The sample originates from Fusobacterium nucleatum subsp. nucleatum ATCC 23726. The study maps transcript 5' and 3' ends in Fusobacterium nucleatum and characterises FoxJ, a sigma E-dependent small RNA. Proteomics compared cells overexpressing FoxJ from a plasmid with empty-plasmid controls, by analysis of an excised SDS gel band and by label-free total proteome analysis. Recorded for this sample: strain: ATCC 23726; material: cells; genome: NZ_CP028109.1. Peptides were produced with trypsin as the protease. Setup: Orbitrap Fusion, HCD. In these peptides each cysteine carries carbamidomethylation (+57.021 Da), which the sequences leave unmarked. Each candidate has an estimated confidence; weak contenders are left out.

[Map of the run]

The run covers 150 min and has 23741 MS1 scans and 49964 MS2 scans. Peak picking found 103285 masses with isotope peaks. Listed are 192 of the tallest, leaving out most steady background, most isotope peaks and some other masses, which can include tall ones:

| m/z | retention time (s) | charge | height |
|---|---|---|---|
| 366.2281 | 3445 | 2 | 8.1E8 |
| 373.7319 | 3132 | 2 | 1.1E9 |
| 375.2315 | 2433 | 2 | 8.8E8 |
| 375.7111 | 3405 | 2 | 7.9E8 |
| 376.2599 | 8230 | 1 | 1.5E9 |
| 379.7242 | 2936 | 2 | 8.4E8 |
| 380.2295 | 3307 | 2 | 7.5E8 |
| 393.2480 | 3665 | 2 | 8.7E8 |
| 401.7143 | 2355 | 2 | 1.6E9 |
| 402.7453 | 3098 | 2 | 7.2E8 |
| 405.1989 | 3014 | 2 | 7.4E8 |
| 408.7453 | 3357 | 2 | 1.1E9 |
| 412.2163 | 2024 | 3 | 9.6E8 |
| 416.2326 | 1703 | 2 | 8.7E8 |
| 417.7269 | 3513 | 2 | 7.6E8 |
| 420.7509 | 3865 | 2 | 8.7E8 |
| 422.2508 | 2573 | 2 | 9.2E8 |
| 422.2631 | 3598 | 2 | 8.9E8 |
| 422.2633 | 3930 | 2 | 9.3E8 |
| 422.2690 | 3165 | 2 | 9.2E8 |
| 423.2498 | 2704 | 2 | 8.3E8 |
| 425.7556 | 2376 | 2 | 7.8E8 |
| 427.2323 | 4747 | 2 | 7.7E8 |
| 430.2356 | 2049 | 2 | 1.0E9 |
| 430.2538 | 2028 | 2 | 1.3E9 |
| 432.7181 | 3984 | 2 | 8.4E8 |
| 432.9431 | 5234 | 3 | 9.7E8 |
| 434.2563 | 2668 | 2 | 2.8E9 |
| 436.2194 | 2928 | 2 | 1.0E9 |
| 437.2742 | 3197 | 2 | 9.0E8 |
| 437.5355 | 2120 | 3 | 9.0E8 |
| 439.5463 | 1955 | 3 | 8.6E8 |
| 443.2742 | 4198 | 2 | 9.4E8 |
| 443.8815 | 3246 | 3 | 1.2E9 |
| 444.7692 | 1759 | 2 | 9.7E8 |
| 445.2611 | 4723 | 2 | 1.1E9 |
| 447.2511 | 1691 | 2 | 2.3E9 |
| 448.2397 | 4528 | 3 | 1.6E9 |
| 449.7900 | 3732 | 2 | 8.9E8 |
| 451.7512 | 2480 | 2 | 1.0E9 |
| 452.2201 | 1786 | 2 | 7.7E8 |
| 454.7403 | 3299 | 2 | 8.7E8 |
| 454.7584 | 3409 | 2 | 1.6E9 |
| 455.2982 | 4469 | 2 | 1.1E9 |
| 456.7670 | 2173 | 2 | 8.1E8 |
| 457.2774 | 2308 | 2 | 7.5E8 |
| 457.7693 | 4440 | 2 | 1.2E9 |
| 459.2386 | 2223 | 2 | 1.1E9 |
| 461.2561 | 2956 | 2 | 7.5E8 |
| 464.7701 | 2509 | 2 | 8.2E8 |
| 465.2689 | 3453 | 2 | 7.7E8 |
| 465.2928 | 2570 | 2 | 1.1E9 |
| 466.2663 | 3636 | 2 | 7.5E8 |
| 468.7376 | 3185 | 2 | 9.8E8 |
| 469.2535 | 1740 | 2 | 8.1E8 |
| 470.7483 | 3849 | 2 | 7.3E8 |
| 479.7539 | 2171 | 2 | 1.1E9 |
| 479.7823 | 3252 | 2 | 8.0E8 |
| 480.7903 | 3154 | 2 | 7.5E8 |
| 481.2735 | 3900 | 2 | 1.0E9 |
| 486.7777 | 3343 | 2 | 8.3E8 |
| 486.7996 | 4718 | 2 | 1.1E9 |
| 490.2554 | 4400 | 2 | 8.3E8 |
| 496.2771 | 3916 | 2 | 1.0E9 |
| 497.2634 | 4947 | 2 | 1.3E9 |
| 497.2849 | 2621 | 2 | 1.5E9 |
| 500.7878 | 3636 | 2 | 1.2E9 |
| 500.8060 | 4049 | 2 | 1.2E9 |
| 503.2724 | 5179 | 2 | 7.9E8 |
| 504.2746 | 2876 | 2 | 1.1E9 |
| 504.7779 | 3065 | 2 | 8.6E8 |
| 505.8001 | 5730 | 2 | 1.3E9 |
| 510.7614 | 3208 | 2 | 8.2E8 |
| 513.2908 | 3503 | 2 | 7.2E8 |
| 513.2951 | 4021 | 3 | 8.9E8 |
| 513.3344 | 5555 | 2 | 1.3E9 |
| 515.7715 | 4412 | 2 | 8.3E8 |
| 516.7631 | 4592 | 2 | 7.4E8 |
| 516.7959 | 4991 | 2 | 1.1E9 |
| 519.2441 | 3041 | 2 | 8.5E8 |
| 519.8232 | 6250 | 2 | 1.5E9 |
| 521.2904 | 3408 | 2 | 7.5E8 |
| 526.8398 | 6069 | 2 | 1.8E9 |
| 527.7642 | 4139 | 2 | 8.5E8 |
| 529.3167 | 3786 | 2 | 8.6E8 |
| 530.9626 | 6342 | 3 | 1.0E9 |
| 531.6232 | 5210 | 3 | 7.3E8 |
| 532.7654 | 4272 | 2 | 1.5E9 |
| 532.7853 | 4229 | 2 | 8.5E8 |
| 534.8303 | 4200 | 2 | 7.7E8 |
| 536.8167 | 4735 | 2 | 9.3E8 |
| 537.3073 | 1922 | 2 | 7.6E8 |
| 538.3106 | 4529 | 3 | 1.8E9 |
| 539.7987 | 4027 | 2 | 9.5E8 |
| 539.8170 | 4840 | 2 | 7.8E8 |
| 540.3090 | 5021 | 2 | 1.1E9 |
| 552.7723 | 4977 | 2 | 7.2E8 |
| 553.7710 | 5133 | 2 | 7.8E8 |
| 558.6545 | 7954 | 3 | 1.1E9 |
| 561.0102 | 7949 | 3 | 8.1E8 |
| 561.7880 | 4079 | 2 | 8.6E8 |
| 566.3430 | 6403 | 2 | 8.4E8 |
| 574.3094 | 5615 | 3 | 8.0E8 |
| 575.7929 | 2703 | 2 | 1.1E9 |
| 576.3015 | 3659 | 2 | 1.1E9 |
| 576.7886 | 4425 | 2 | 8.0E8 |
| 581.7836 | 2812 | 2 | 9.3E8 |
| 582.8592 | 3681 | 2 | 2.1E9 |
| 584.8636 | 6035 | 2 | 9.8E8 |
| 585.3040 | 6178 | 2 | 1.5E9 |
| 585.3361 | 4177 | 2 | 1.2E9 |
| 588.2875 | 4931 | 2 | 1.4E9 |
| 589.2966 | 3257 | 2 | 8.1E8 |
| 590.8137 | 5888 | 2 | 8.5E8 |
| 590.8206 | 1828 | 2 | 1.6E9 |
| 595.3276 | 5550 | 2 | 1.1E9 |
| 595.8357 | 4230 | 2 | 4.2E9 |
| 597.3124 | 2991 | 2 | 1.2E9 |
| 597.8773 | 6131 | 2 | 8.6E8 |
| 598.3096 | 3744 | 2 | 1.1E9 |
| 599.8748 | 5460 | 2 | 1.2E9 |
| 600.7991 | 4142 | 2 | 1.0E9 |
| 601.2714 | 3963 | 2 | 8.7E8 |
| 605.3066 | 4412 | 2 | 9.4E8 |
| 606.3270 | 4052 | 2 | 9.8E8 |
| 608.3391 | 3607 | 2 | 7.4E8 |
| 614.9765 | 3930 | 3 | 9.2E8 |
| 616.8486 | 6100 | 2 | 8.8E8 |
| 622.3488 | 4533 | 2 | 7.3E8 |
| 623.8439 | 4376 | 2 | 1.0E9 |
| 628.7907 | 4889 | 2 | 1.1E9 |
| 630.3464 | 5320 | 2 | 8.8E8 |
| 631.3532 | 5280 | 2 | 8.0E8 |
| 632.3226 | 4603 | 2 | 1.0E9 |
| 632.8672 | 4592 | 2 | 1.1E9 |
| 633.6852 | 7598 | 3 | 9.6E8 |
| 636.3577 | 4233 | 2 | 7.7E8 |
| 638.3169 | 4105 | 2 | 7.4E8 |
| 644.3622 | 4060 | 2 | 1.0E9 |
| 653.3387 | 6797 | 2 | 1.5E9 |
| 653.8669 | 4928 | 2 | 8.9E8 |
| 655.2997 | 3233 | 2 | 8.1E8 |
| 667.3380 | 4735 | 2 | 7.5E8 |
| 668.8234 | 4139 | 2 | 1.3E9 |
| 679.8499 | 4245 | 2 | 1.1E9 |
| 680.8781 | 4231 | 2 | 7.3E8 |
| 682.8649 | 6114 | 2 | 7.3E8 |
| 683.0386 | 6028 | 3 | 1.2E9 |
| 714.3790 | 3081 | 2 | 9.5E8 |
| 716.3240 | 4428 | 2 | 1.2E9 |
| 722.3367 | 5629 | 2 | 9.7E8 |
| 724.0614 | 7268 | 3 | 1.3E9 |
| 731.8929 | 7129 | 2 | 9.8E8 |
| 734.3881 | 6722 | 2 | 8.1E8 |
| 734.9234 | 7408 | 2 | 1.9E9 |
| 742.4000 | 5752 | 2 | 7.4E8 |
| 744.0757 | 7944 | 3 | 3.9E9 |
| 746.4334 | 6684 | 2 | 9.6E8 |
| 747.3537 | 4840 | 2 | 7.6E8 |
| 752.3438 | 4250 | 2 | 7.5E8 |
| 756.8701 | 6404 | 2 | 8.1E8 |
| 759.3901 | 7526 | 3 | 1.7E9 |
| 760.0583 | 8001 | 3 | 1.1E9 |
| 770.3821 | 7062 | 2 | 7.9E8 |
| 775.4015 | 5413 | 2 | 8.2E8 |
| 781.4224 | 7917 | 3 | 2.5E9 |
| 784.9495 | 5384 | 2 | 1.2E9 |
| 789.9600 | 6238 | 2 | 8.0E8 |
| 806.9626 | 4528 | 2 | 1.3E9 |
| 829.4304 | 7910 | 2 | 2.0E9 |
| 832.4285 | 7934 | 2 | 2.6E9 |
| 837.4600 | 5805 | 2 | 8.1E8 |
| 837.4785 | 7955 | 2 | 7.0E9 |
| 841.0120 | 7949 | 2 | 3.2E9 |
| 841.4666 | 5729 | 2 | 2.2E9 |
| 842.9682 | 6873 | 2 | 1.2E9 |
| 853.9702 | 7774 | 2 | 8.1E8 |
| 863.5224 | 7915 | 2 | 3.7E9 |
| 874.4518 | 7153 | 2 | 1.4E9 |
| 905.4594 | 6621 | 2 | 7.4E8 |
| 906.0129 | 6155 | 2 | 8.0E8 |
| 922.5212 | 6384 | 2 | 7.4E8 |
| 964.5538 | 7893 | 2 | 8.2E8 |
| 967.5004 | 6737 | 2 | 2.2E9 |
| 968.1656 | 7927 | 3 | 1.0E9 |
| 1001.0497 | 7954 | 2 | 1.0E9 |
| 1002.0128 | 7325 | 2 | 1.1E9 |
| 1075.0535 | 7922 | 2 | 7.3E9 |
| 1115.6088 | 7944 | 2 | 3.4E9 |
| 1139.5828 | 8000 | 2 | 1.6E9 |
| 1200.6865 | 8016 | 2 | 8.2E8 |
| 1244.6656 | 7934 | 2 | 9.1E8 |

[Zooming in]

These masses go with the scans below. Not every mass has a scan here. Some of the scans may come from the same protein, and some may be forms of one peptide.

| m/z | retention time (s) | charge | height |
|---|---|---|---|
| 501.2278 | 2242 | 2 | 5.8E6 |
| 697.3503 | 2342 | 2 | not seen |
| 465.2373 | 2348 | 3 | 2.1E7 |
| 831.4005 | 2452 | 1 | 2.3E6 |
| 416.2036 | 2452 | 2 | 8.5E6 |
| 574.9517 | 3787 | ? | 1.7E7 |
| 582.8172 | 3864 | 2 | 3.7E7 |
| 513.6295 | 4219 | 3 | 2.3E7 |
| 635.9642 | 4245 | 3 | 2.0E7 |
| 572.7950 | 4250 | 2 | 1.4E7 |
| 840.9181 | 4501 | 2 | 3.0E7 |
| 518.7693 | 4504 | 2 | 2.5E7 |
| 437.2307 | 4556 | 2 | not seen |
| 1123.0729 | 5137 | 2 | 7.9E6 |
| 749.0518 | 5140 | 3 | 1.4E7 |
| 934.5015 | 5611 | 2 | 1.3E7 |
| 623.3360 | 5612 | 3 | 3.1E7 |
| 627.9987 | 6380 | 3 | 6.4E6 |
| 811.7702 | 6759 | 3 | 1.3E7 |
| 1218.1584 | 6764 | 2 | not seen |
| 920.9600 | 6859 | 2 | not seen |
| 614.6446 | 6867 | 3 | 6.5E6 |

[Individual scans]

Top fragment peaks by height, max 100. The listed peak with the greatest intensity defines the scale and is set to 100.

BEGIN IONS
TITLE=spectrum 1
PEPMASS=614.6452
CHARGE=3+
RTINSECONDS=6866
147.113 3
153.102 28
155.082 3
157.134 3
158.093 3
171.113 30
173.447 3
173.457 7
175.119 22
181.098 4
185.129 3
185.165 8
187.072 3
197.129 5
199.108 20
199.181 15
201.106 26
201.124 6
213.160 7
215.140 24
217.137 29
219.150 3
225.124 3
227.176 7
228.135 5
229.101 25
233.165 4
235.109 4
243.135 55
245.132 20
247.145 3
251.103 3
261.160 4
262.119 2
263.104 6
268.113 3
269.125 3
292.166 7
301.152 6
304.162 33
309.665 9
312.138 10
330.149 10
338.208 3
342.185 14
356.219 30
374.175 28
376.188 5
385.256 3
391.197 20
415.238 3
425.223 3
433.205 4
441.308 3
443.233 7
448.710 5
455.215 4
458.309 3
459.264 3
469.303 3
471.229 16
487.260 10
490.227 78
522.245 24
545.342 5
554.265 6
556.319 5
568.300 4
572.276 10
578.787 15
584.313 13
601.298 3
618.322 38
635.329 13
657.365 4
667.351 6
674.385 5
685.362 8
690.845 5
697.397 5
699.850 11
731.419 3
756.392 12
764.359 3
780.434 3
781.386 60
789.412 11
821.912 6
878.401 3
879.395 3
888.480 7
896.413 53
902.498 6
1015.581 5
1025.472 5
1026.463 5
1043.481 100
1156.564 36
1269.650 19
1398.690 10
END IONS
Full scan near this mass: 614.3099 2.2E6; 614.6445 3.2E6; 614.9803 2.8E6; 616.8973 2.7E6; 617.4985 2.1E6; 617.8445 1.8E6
Fragment assignments: y1 +R (175.119), y2 +E (304.162), y3 +E (433.205), y4 +G (490.227), y5 +K (618.322), y5++ (309.665), y6 +Y (781.386), y6++ (391.197), y7 +D (896.413), y7++ (448.710), y8 +F (1043.481), y8++ (522.245), y9 +I (1156.564), y9++ (578.787), y10 +L (1269.650), y10++ (635.329), y11 +E (1398.690), y11++ (699.850), y12++ +L (756.392), y13++ +M (821.912), b2 +TP (199.108), b3 +M (330.149), b4 +L (443.233), b5 +E (572.276), b6 +L (685.362), y1-NH3 (158.093), y5-NH3 (601.298), y5-NH3++ (301.152), y6-NH3 (764.359), y7-H2O (878.401), y7-NH3 (879.395), y8-H2O (1025.472), y8-NH3 (1026.463), y11-H2O++ (690.845), b2-H2O (181.098), b3-H2O (312.138), b4-H2O (425.223), b5-H2O (554.265), b6-H2O (667.351), b7-H2O (780.434), a2 (171.113), a4 (415.238), a6 (657.365), int GE (187.072), int LI-CO (199.181), int PM-CO (201.106), int LE-CO (215.140), int ML-CO (217.137), int LE-H2O (225.124), int LI (227.176), int PM (229.101), int IF-CO (233.165), int FD-CO (235.109), int LE (243.135), int ML (245.132), int IF (261.160), int FD (263.104), int YK (292.166), int LEL-H2O (338.208), int PML (342.185), int LEL (356.219), int MLE (374.175), int IFD (376.188), int LELI (469.303), int PMLE (471.229), int MLEL (487.260), int PMLEL (584.313), int PMLELI (697.397)
Top candidate: TPMLELIFDYKGEER selected as M+1
Estimated probability: 99%
Source protein: Pyridoxal-phosphate dependent protein (srpG2, D5RAF5)

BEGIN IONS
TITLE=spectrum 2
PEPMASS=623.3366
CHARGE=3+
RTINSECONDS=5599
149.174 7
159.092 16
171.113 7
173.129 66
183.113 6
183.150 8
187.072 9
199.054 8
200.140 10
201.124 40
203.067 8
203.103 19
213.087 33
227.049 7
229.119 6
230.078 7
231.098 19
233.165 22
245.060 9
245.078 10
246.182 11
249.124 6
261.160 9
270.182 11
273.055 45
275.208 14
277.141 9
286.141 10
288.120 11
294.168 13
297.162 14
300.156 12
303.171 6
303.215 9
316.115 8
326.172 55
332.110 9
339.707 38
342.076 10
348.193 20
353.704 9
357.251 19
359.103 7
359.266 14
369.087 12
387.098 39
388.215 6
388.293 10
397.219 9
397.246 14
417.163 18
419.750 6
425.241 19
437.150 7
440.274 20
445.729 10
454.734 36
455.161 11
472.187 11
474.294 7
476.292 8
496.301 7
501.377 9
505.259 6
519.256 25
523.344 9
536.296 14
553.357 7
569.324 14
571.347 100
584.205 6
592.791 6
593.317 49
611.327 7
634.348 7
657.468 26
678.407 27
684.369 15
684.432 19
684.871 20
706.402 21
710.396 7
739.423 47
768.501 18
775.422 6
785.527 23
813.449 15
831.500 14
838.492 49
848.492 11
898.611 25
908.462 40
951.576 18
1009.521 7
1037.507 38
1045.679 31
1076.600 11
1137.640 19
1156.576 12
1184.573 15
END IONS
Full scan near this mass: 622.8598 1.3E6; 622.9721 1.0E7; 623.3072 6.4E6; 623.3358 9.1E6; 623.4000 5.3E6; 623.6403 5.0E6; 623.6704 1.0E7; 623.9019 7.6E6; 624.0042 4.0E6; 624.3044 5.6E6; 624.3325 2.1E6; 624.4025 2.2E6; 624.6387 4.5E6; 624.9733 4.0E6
Fragment assignments: y2 +VK (246.182), y3 +L (359.266), y4 +D (474.294), y5 +P (571.347), y6 +I (684.432), y7 +F (831.500), b2 +HR (294.168), b4 +IE (536.296), b5 +G (593.317), b5++ (297.162), b6 +I (706.402), b6++ (353.704), b7++ +S (397.219), b8 +D (908.462), b8++ (454.734), b9 +E (1037.507), b9++ (519.256), b10 +F (1184.573), b10++ (592.791), b2-NH3 (277.141), b7-H2O (775.422), b7-H2O++ (388.215), b8-H2O++ (445.729), a6 (678.407), a10 (1156.576), int IEG (300.156), int IPD (326.172), int SDE (332.110), int PDLV (425.241)
Top candidate: HRIEGISDEFIPDLVK
Estimated probability: 99%
Source protein: Pyridoxal-phosphate dependent protein (srpG2, D5RAF5)
Likely also present: AVDIMESLLKK (2+, m/z 623.86): b2 (171.113), y2 (275.208), b3 (286.141), y3 (388.293), y4 (501.377), y7 (848.492), y9 (1076.600)

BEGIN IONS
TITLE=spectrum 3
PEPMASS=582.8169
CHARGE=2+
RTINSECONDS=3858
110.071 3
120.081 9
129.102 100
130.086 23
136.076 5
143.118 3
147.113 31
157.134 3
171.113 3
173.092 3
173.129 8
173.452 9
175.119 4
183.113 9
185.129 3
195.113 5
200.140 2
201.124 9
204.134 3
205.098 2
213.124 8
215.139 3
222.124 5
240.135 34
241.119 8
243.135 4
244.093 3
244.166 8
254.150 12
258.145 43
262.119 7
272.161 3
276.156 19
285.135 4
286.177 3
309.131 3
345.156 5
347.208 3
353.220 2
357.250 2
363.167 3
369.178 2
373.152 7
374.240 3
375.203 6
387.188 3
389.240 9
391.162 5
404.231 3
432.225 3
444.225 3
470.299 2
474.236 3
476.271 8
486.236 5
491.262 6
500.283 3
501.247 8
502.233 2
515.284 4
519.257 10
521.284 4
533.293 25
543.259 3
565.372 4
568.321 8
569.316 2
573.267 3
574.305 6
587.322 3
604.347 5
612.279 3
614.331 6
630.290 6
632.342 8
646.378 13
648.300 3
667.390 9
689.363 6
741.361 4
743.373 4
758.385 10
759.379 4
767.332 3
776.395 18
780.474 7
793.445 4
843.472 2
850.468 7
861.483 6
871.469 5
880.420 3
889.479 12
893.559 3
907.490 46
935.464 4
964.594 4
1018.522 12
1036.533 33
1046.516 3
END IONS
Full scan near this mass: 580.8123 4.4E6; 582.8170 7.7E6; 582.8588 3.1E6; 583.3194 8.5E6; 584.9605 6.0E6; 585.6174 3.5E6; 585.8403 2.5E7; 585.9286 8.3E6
Fragment assignments: y1 +K (147.113), y2 +E (276.156), y3 +I (389.240), y4 +S (476.271), y5 +G (533.293), y6 +L (646.378), y7 +F (793.445), y8 +G (850.468), y9 +G (907.490), y10 +E (1036.533), b2 +KE (258.145), b5 +GGF (519.257), b6 +L (632.342), b7 +G (689.363), b8 +S (776.395), b9 +I (889.479), b10 +E (1018.522), y1-H2O (129.102), y1-NH3 (130.086), y5-H2O (515.284), b2-H2O (240.135), b2-NH3 (241.119), b5-H2O (501.247), b5-NH3 (502.233), b6-H2O (614.331), b8-H2O (758.385), b9-H2O (871.469), a5 (491.262), a6 (604.347), a9 (861.483), precursor-NH3++ (574.305), int LG-CO (143.118), int LG (171.113), int GF (205.098), int IE-CO (215.139), int IE (243.135), int EGG (244.093), int GGF (262.119), int GGFL (375.203), int GSIE (387.188), int EGGF (391.162), Imm-F (120.081)
Top candidate: KEGGFLGSIEK
Estimated probability: 99%
Source protein: Pyridoxal-phosphate dependent protein (srpG2, D5RAF5)
Likely also present: VTALLVGHNIK (2+, m/z 582.86): b2 (201.124), b3 (272.161), y3 (374.240), y5 (568.321), y6 (667.390), y7 (780.474), y8 (893.559), y9 (964.594)

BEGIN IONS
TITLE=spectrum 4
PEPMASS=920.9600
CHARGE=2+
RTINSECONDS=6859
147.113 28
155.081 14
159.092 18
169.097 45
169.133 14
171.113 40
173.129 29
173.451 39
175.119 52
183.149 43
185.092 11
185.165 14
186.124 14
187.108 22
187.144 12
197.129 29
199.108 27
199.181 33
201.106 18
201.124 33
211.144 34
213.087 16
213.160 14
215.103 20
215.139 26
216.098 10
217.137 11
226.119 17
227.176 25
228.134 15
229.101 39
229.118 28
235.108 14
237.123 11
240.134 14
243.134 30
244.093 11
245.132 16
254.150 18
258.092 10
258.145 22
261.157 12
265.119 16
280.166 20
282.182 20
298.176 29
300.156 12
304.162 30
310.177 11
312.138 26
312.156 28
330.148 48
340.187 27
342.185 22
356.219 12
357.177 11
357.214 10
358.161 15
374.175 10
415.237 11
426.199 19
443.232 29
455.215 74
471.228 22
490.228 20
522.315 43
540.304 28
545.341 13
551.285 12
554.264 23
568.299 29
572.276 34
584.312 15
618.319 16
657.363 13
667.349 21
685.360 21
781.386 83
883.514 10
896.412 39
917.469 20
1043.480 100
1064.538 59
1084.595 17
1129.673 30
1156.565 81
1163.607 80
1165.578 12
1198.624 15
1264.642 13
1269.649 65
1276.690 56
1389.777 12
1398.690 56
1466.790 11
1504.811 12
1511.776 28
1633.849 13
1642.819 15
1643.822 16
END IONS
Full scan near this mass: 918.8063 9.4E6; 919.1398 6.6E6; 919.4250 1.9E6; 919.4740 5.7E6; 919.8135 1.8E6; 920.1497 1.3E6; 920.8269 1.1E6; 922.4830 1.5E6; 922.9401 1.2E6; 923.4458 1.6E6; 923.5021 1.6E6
Fragment assignments: y1 +R (175.119), y2 +E (304.162), y4 +GE (490.228), y5 +K (618.319), y6 +Y (781.386), y7 +D (896.412), y8 +F (1043.480), y9 +I (1156.565), y10 +L (1269.649), y11 +E (1398.690), y12 +L (1511.776), y13 +M (1642.819), b2 +TP (199.108), b3 +M (330.148), b4 +L (443.232), b5 +E (572.276), b6 +L (685.360), b3-H2O (312.138), b5-H2O (554.264), b6-H2O (667.349), a2 (171.113), a4 (415.237), a6 (657.363), int PML (342.185), int LEL (356.219), int MLE (374.175), int PMLE (471.228), int PMLEL (584.312), y13 13C (1643.822)
Top candidate: TPMLELIFDYKGEER
Estimated probability: 99%
Source protein: Pyridoxal-phosphate dependent protein (srpG2, D5RAF5)

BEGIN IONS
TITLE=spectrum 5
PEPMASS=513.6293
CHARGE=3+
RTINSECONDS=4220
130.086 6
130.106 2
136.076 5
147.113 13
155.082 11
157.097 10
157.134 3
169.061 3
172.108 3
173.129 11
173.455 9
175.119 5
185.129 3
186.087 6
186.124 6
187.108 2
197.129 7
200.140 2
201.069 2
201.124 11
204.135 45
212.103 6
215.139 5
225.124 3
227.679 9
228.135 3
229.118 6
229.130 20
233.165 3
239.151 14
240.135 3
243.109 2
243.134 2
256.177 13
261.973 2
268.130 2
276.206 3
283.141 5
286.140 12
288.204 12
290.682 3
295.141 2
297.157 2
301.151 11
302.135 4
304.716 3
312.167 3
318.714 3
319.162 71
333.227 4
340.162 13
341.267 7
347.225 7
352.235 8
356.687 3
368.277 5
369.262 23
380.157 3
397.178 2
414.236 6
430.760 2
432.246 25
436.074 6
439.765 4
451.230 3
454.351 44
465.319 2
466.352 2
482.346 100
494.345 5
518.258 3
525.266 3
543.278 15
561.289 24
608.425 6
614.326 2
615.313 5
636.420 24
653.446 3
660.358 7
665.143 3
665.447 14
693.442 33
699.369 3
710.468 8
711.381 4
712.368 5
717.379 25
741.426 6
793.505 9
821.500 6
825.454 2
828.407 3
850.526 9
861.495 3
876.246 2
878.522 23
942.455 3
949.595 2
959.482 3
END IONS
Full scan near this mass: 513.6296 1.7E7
Fragment assignments: none made
Top candidate: not identified

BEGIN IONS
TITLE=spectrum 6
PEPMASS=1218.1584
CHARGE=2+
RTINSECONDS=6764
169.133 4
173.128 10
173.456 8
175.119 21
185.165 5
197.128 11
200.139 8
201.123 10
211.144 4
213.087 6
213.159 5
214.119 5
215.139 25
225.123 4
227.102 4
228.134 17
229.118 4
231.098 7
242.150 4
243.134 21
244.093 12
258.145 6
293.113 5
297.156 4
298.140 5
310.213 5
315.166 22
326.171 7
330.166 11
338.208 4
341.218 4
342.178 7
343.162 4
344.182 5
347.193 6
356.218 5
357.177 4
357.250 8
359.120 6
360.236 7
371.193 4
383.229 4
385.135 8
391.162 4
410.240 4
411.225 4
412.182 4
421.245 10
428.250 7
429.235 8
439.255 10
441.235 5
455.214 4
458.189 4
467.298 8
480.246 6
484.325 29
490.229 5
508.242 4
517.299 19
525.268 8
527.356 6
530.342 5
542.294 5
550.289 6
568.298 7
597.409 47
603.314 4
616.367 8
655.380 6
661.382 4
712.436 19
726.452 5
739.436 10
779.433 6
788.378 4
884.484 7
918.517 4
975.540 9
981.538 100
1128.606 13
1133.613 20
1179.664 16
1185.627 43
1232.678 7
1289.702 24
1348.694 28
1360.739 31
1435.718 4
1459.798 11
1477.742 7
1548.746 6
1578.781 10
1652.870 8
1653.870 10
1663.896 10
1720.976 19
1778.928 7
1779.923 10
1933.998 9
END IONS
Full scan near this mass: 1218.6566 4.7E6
Fragment assignments: y1 +R (175.119), y3 +GK (360.236), y5 +GI (530.342), y6 +M (661.382), y9 +GTV (918.517), y10 +G (975.540), y12 +GT (1133.613), y13 +V (1232.678), y14 +G (1289.702), y15 +A (1360.739), y16 +V (1459.798), y18 +GF (1663.896), y19 +D (1778.928), b2 +SL (201.123), b3 +N (315.166), b4 +L (428.250), b5 +N (542.294), b6 +I (655.380), b3-H2O (297.156), b3-NH3 (298.140), b4-H2O (410.240), b4-NH3 (411.225), b5-NH3 (525.268), a2 (173.128), int GVG (214.119), int VAG (228.134), int VGT (258.145), int LNL (341.218), int NLN (342.178), int NID (343.162), y19 13C (1779.923)
Top candidate: SLNLNIDGFVAGVGTGGTVMGIGKR selected as M+2
Estimated probability: 99%
Source protein: Pyridoxal-phosphate dependent protein (srpG2, D5RAF5)

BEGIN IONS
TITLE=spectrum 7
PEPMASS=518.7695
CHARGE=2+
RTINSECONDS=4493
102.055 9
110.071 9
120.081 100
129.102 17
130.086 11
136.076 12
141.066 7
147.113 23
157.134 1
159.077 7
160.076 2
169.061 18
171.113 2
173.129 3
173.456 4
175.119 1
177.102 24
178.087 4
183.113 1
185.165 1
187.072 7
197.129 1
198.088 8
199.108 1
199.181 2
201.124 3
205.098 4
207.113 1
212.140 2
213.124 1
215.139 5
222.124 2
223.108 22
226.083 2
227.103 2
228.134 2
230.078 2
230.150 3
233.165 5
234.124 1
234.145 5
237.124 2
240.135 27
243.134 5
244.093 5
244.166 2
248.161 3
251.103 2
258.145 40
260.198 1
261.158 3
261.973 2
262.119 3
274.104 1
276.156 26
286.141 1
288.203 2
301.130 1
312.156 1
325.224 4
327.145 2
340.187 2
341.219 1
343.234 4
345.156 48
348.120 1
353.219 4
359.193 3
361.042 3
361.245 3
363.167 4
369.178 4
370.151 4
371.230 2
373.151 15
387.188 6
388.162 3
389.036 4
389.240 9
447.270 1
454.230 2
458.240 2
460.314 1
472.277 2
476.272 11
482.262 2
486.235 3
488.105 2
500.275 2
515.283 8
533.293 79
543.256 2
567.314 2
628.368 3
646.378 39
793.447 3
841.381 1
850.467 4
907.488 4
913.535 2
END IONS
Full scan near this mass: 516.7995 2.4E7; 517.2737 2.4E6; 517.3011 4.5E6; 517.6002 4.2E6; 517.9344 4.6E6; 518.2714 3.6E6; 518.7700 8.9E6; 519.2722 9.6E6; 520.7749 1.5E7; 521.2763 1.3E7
Relative to scan 3, this peptide measures about 128.09 Da lighter. Recurring here: that scan's y2, y3, y4, y5, y6, y7, y8 and y9.
Fragment assignments: y1 +K (147.113), y2 +E (276.156), y3 +I (389.240), y4 +S (476.272), y5 +G (533.293), y6 +L (646.378), y7 +F (793.447), y8 +G (850.467), y9 +G (907.488), b2 +EG (187.072), b3 +G (244.093), y1-H2O (129.102), y1-NH3 (130.086), y2-H2O (258.145), y3-H2O (371.230), y5-H2O (515.283), y6-H2O (628.368), b2-H2O (169.061), b3-H2O (226.083), b4-H2O (373.151), b5-H2O (486.235), b6-H2O (543.256), a1 (102.055), a2 (159.077), int LG (171.113), int SI-CO (173.129), int GF-CO (177.102), int SI-H2O (183.113), int SI (201.124), int GF (205.098), int IE-CO (215.139), int FL-CO (233.165), int IE (243.134), int FL (261.158), int GGF (262.119), int GSIE (387.188), Imm-F (120.081)
Top candidate: EGGFLGSIEK
Estimated probability: 99%
Source protein: Pyridoxal-phosphate dependent protein (srpG2, D5RAF5)

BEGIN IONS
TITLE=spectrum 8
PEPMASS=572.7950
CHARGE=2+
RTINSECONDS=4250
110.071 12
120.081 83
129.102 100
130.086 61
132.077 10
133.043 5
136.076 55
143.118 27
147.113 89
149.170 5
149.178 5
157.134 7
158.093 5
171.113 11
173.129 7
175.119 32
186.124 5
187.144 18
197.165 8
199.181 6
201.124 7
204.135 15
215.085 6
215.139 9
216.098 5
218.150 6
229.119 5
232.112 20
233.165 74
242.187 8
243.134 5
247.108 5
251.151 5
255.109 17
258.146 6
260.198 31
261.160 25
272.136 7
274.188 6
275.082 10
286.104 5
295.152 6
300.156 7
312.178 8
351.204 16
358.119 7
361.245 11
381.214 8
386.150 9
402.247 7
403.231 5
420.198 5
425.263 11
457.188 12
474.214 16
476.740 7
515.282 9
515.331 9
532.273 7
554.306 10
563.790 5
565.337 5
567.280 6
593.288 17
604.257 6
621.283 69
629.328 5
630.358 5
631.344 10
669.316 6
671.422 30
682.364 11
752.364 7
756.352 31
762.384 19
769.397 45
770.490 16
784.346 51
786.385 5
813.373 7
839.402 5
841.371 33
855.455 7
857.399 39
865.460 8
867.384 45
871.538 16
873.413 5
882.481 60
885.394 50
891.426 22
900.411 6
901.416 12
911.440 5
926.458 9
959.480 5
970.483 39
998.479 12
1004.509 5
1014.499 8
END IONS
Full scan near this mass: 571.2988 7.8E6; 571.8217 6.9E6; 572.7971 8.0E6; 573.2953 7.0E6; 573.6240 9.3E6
Fragment assignments: y1 +K (147.113), y2 +L (260.198), y3 +T (361.245), y8++ (515.282), b2 +DR (272.136), b4 +MA (474.214), b5 +F (621.283), b6 +Y (784.346), b7 +T (885.394), b8 +L (998.479), y1-H2O (129.102), y1-NH3 (130.086), y2-H2O (242.187), b2-NH3 (255.109), b3-NH3 (386.150), b4-NH3 (457.188), b5-NH3 (604.257), b7-H2O (867.384), a5 (593.288), a6 (756.352), a7 (857.399), a8 (970.483), precursor-H2O++ (563.790), Imm-F (120.081), Imm-Y (136.076)
Top candidate: DRMAFYTLK
Estimated probability: 99%
Source protein: Pyridoxal-phosphate dependent protein (srpG2, D5RAF5)

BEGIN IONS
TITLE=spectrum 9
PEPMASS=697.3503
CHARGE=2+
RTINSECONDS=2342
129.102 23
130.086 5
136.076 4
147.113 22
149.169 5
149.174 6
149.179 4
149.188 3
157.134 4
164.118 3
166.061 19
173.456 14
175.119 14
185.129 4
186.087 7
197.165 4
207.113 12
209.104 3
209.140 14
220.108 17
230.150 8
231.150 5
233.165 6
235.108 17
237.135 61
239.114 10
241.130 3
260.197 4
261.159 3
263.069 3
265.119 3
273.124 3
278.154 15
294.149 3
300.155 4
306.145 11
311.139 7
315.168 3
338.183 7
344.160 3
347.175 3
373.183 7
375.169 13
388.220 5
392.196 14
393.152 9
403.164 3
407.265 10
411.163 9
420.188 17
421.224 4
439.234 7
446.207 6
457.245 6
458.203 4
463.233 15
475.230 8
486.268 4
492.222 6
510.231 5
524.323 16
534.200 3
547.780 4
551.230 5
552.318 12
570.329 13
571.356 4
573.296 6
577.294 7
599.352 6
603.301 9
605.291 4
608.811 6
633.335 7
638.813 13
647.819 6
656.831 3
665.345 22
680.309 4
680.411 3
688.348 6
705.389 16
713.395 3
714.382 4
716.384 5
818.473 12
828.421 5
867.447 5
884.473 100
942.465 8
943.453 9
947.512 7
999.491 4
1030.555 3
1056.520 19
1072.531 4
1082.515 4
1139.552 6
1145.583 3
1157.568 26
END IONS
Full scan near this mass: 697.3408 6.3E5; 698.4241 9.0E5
Fragment assignments: y1 +R (175.119), y5 (603.301), y6 +I (716.384), y8 +PA (884.473), y10 +GD (1056.520), y11 +T (1157.568), y12++ +H (647.819), b2 +VH (237.135), b3 +T (338.183), b5 +GD (510.231), y8-NH3 (867.447), y11-H2O (1139.552), y12-H2O++ (638.813), b5-H2O (492.222), a2 (209.140), precursor-H2O++ (688.348), int HTGD (411.163), Imm-Y (136.076)
Top candidate: VHTGDPAIYGAHR
Estimated probability: 99%
Source protein: Precorrin-4 C(11)-methyltransferase (cobM, D5R9Z9)

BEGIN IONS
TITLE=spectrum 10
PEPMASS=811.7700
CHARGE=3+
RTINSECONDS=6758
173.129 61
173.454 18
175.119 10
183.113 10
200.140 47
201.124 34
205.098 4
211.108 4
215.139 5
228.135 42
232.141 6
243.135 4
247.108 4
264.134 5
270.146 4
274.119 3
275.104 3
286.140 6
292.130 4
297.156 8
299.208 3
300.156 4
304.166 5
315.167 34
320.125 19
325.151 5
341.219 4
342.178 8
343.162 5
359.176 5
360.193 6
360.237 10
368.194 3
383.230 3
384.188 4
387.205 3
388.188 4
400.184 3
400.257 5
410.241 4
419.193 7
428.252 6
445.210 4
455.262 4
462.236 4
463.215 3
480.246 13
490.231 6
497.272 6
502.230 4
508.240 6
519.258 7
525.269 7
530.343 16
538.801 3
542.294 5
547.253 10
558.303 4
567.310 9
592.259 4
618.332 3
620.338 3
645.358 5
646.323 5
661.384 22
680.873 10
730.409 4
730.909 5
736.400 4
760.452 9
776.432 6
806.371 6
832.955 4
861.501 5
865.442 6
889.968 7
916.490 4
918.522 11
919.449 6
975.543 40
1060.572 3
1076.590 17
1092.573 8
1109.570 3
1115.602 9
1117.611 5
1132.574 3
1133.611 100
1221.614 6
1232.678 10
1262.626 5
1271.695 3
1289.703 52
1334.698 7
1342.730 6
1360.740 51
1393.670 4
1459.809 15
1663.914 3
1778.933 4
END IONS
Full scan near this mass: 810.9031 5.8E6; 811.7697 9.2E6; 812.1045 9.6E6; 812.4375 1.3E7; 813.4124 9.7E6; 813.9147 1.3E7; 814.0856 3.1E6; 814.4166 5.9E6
Fragment assignments: y1 +R (175.119), y3 +GK (360.237), y5 +GI (530.343), y6 +M (661.384), y7 +V (760.452), y8 +T (861.501), y9 +G (918.522), y10 +G (975.543), y11 +T (1076.590), y11++ (538.801), y12 +G (1133.611), y12++ (567.310), y13 +V (1232.678), y14 +G (1289.703), y14++ (645.358), y15 +A (1360.740), y15++ (680.873), y16 +V (1459.809), y16++ (730.409), y18 +GF (1663.914), y19 +D (1778.933), y19++ (889.968), b2 +SL (201.124), b3 +N (315.167), b4 +L (428.252), b5 +N (542.294), y12-H2O (1115.602), y12-H2O++ (558.303), y14-H2O (1271.695), y15-H2O (1342.730), b2-H2O (183.113), b3-H2O (297.156), b4-H2O (410.241), b5-NH3 (525.269), a2 (173.129), a4 (400.257), int LN-CO (200.140), int GF (205.098), int LN (228.135), int IDG (286.140), int IGK (299.208), int GFV (304.166), int DGF (320.125), int LNL (341.219), int NLN (342.178), int NID (343.162), int MGIG (359.176), int NIDG (400.184), int DGFV (419.193), int LNLN (455.262), y16++ 13C (730.909)
Top candidate: SLNLNIDGFVAGVGTGGTVMGIGKR
Estimated probability: 99%
Source protein: Pyridoxal-phosphate dependent protein (srpG2, D5RAF5)

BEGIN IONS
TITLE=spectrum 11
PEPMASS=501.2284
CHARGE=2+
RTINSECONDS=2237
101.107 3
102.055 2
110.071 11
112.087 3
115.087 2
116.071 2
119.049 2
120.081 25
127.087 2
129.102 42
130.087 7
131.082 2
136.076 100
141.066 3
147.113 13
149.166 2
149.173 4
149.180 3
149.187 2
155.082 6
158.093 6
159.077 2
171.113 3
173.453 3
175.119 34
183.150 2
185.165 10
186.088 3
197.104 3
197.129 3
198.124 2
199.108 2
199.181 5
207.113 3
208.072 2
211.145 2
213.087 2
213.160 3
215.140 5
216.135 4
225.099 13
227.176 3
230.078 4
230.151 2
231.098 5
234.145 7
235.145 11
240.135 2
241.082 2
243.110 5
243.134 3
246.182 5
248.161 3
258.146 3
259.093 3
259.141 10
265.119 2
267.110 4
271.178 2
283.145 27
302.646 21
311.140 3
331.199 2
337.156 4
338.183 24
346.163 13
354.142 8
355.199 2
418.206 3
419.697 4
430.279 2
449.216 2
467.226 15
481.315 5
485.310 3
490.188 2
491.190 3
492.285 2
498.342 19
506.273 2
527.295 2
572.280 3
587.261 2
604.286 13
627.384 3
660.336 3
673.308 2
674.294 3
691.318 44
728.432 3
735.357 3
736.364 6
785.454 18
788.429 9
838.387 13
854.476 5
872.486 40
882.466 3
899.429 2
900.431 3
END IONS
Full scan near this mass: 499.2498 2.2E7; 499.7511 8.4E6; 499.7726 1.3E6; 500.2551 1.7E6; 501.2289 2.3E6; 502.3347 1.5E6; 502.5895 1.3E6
Fragment assignments: y1 +R (175.119), y2 +Y (338.183), y3 +E (467.226), y4 +H (604.286), y4++ (302.646), y5 +S (691.318), y5++ (346.163), y6 +F (838.387), y6++ (419.697), b2 +YF (311.140), y1-NH3 (158.093), y3-H2O (449.216), y4-NH3 (587.261), y5-H2O (673.308), y5-NH3 (674.294), y5-H2O++ (337.156), a2 (283.145), int SH-CO (197.104), int SH (225.099), int HE (267.110), int SHE (354.142), Imm-E (102.055), Imm-H (110.071), Imm-R-NH3 (112.087), Imm-F (120.081), Imm-Y (136.076)
Top candidate: YFSHEYR
Estimated probability: 99%
Source protein: Precorrin-4 C(11)-methyltransferase (cobM, D5R9Z9)

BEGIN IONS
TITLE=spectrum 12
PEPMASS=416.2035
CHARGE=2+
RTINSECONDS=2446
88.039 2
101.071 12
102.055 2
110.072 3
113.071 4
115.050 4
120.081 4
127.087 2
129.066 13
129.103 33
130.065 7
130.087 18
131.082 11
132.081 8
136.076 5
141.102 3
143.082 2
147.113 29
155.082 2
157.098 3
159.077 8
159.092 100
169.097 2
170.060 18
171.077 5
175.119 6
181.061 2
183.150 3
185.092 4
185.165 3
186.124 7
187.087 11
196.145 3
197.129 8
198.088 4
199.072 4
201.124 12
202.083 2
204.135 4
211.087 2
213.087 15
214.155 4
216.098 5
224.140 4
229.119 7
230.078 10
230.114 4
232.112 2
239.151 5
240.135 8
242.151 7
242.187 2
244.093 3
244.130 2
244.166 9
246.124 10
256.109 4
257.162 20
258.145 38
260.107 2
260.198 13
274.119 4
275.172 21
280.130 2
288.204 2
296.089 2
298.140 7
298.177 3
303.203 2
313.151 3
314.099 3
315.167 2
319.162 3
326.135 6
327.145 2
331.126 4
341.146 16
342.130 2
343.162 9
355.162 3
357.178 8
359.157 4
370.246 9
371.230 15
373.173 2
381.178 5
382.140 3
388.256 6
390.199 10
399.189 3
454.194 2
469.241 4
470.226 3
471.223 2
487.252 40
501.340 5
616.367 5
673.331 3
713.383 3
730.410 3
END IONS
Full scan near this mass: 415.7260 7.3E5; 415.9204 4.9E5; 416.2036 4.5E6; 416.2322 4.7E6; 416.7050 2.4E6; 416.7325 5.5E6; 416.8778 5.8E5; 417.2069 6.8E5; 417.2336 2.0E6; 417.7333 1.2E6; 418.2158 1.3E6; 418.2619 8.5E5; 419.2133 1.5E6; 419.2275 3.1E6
Fragment assignments: y1 +K (147.113), y2 +Q (275.172), y3 +D (390.199), y4 +P (487.252), y4++ (244.130), y5 +W (673.331), b2 +AS (159.077), y1-H2O (129.103), y1-NH3 (130.087), y2-H2O (257.162), y2-NH3 (258.145), y3-NH3 (373.173), y4-H2O (469.241), y4-NH3 (470.226), b3-H2O (327.145), a2 (131.082), int PDQ (341.146), Imm-D (88.039), Imm-Q (101.071), Imm-W (159.092)
Top candidate: ASWPDQK
Estimated probability: 98%
Source protein: Precorrin-4 C(11)-methyltransferase (cobM, D5R9Z9)
Likely also present: TNDIQLK (2+, m/z 416.23): b2 (216.098), y2 (260.198), b3 (331.126), y3 (388.256), y4 (501.340), y5 (616.367), y6 (730.410)

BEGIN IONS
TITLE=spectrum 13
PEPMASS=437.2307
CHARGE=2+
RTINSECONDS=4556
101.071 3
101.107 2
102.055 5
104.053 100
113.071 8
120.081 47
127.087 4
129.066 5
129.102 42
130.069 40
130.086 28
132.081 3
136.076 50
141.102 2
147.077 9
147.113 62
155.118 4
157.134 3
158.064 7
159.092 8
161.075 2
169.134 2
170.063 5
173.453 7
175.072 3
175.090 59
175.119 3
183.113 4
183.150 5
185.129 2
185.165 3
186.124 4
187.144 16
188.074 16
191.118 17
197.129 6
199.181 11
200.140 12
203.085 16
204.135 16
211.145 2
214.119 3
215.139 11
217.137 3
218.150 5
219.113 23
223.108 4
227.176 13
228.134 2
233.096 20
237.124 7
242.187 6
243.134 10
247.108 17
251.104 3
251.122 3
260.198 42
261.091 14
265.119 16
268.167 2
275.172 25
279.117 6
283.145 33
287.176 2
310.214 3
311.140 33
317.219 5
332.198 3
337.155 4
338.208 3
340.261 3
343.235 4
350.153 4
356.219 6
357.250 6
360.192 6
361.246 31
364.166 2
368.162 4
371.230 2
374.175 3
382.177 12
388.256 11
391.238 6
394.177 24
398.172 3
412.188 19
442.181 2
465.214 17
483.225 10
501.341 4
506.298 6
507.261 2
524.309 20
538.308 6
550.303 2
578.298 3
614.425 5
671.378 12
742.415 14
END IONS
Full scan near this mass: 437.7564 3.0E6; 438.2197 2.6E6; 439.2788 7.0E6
Against scan 8, the neutral mass is about 271.13 Da lighter. The peaks in common include scan 8's y1, y2 and y3. Moved by the same mass: that scan's b4 to 203.085 (b2 here), b5 to 350.153 (b3 here).
Fragment assignments: y1 +K (147.113), y2 +L (260.198), y3 +T (361.246), y4 +Y (524.309), y5 +F (671.378), y6 +A (742.415), b2 +MA (203.085), b3 +F (350.153), y1-H2O (129.102), y1-NH3 (130.086), y2-H2O (242.187), y3-H2O (343.235), y4-H2O (506.298), a2 (175.090), int TL-CO (187.144), int AF-CO (191.118), int TL-H2O (197.129), int TL (215.139), int AF (219.113), int YT-CO (237.124), int YT-H2O (247.108), int YT (265.119), int FY-CO (283.145), int FY (311.140), int AFY (382.177), int FYT-H2O (394.177), int FYT (412.188), int AFYT (483.225), Imm-K (101.107), Imm-M (104.053), Imm-F (120.081), Imm-Y (136.076)
Top candidate: MAFYTLK
Estimated probability: 99%
Source protein: Pyridoxal-phosphate dependent protein (srpG2, D5RAF5)

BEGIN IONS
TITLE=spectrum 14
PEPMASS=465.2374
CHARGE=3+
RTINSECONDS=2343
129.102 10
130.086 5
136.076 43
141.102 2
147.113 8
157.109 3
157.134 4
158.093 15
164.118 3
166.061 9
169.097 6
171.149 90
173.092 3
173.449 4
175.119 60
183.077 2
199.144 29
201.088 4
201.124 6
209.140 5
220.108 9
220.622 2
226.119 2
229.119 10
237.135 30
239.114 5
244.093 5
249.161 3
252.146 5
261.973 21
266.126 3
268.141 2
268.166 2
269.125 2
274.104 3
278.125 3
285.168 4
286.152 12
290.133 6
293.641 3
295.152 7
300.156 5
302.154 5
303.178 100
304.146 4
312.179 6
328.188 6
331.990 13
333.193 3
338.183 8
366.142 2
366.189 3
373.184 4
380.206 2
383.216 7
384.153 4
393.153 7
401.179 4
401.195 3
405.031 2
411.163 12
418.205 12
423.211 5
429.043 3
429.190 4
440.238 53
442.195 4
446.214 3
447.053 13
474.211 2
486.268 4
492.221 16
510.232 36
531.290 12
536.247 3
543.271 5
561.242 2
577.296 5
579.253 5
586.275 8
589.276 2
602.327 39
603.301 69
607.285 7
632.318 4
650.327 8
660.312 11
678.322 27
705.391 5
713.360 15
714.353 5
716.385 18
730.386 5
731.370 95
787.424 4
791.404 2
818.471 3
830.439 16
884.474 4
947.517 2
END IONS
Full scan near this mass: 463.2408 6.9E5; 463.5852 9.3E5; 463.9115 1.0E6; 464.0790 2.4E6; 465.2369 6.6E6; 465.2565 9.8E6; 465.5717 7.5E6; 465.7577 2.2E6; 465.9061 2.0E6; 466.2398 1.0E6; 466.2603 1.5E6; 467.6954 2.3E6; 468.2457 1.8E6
The same neutral mass as scan 9, in a different charge state and at about the same time. Shared peaks include scan 9's b2, b3, b5, y1, y5, y6 and y8.
Fragment assignments: y1 +R (175.119), y2 +H (312.179), y3 +A (383.216), y4 +G (440.238), y4++ (220.622), y5 +Y (603.301), y5++ (302.154), y6 +I (716.385), y7 +A (787.424), y8 +P (884.474), b2 +VH (237.135), b3 +T (338.183), b5 +GD (510.232), b6 +P (607.285), b6++ (304.146), b7 +A (678.322), b8 +I (791.404), y1-H2O (157.109), y1-NH3 (158.093), y2-NH3 (295.152), y3-NH3 (366.189), y4-NH3 (423.211), y5-NH3 (586.275), y5-NH3++ (293.641), b5-H2O (492.221), b6-H2O (589.276), b7-H2O (660.312), a2 (209.140), a7 (650.327), int GAH (266.126), int TGD (274.104), int HTGD (411.163), int YGAH (429.190), Imm-Y (136.076)
Top candidate: VHTGDPAIYGAHR
Estimated probability: 99%
Source protein: Precorrin-4 C(11)-methyltransferase (cobM, D5R9Z9)

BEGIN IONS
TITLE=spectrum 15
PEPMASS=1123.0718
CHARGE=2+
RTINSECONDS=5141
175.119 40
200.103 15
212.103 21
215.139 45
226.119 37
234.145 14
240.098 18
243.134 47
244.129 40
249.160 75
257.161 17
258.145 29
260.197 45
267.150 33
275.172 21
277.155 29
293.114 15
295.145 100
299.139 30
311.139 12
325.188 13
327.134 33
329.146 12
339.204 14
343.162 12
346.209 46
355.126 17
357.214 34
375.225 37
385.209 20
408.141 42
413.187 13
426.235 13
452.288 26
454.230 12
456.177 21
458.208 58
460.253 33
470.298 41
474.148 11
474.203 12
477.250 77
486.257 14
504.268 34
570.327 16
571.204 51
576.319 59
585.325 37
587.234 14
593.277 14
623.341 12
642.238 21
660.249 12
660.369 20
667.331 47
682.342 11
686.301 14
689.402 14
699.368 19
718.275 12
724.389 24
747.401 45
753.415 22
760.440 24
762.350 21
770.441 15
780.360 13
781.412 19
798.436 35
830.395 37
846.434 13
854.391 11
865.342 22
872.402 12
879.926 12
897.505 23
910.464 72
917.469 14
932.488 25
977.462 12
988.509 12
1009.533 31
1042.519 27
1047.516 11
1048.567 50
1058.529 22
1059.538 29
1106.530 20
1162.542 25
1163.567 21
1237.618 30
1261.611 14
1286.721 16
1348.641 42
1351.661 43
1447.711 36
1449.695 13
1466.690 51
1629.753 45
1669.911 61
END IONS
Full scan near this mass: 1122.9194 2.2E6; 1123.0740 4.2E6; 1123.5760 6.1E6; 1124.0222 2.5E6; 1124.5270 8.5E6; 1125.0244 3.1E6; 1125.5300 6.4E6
Fragment assignments: y2 +QK (275.172), y3 +A (346.209), y4 +M (477.250), y5 +V (576.319), y6 +I (689.402), y7 +A (760.440), y9 +GD (932.488), y10 +D (1047.516), y11 +D (1162.542), y12 +V (1261.611), y13 +S (1348.641), y14 +V (1447.711), b3 +LDK (357.214), b4 +L (470.298), b5 +D (585.325), b6 +N (699.368), b7 +V (798.436), b8 +V (897.505), y2-H2O (257.161), y2-NH3 (258.145), b3-H2O (339.204), b4-H2O (452.288), b6-NH3 (682.342), b7-NH3 (781.412), a7 (770.441), int DNV (329.146), int LDN (343.162)
Top candidate: LDKLDNVVSVDDGDAIVMAQK
Estimated probability: 99%
Source protein: Pyridoxal-phosphate dependent protein (srpG2, D5RAF5)

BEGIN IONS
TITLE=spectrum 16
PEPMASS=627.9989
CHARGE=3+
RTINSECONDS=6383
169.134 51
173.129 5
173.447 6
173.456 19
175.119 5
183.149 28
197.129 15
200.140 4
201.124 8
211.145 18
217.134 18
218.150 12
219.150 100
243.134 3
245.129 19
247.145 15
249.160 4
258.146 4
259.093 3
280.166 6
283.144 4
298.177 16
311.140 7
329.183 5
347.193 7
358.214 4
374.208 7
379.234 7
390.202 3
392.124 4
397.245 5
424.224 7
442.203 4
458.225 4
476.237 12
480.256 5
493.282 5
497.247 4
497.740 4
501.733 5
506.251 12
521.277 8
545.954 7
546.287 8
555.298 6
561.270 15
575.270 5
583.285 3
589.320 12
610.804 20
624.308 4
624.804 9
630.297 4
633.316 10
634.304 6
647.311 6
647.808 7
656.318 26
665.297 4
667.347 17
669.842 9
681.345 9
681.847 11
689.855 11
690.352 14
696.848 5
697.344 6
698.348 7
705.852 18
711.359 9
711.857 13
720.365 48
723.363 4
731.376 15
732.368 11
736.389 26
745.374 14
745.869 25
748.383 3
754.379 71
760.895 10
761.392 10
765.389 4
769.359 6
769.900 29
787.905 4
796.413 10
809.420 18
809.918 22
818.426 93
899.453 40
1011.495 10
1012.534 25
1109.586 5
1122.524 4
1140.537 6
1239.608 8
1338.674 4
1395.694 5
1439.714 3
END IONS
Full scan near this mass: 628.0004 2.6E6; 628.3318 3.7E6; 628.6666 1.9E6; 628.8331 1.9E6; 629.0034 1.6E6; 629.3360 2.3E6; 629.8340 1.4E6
Fragment assignments: none made
Top candidate: no peptide assigned
Several fragments fit a peptide of similar m/z: FPLYFIEEAK (2+, m/z 628.83): y2 (218.150), b2 (245.129), y3 (347.193), b3 (358.214), y4 (476.237), b4 (521.277), y5 (589.320), y6 (736.389), y7 (899.453), y8 (1012.534), y9 (1109.586)

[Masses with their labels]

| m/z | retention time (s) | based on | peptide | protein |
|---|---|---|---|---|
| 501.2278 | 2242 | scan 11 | YFSHEYR | cobM |
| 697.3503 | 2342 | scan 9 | VHTGDPAIYGAHR | cobM |
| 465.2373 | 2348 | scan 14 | VHTGDPAIYGAHR | cobM |
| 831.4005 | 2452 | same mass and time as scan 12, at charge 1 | ASWPDQK | cobM |
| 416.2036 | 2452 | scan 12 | ASWPDQK | cobM |
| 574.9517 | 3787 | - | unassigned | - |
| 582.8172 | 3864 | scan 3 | KEGGFLGSIEK | srpG2 |
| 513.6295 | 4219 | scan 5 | unassigned | - |
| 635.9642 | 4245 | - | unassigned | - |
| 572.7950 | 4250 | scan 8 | DRMAFYTLK | srpG2 |
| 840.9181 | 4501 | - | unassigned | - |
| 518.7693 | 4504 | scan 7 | EGGFLGSIEK | srpG2 |
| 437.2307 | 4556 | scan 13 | MAFYTLK | srpG2 |
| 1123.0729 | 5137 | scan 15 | LDKLDNVVSVDDGDAIVMAQK | srpG2 |
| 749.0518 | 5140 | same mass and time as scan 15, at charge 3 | LDKLDNVVSVDDGDAIVMAQK | srpG2 |
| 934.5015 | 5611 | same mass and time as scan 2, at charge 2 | HRIEGISDEFIPDLVK | srpG2 |
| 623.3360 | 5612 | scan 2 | HRIEGISDEFIPDLVK | srpG2 |
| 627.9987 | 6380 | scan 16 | unassigned | - |
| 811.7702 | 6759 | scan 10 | SLNLNIDGFVAGVGTGGTVMGIGKR | srpG2 |
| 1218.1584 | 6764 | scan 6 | SLNLNIDGFVAGVGTGGTVMGIGKR selected as M+2 | srpG2 |
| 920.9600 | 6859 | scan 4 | TPMLELIFDYKGEER | srpG2 |
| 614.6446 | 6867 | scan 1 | TPMLELIFDYKGEER selected as M+1 | srpG2 |

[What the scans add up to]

- Scans 1, 2, 3, 4, 6, 7, 8, 10, 13 and 15: 8 peptides of Pyridoxal-phosphate dependent protein (srpG2, D5RAF5). These scans cover residues 16-30, 47-55, 121-131, 171-195 and 225-261 of its 336 residues.
- Scans 9, 11, 12 and 14: 3 peptides of Precorrin-4 C(11)-methyltransferase (cobM, D5R9Z9). These scans cover residues 84-96, 197-203 and 246-252 of its 257 residues.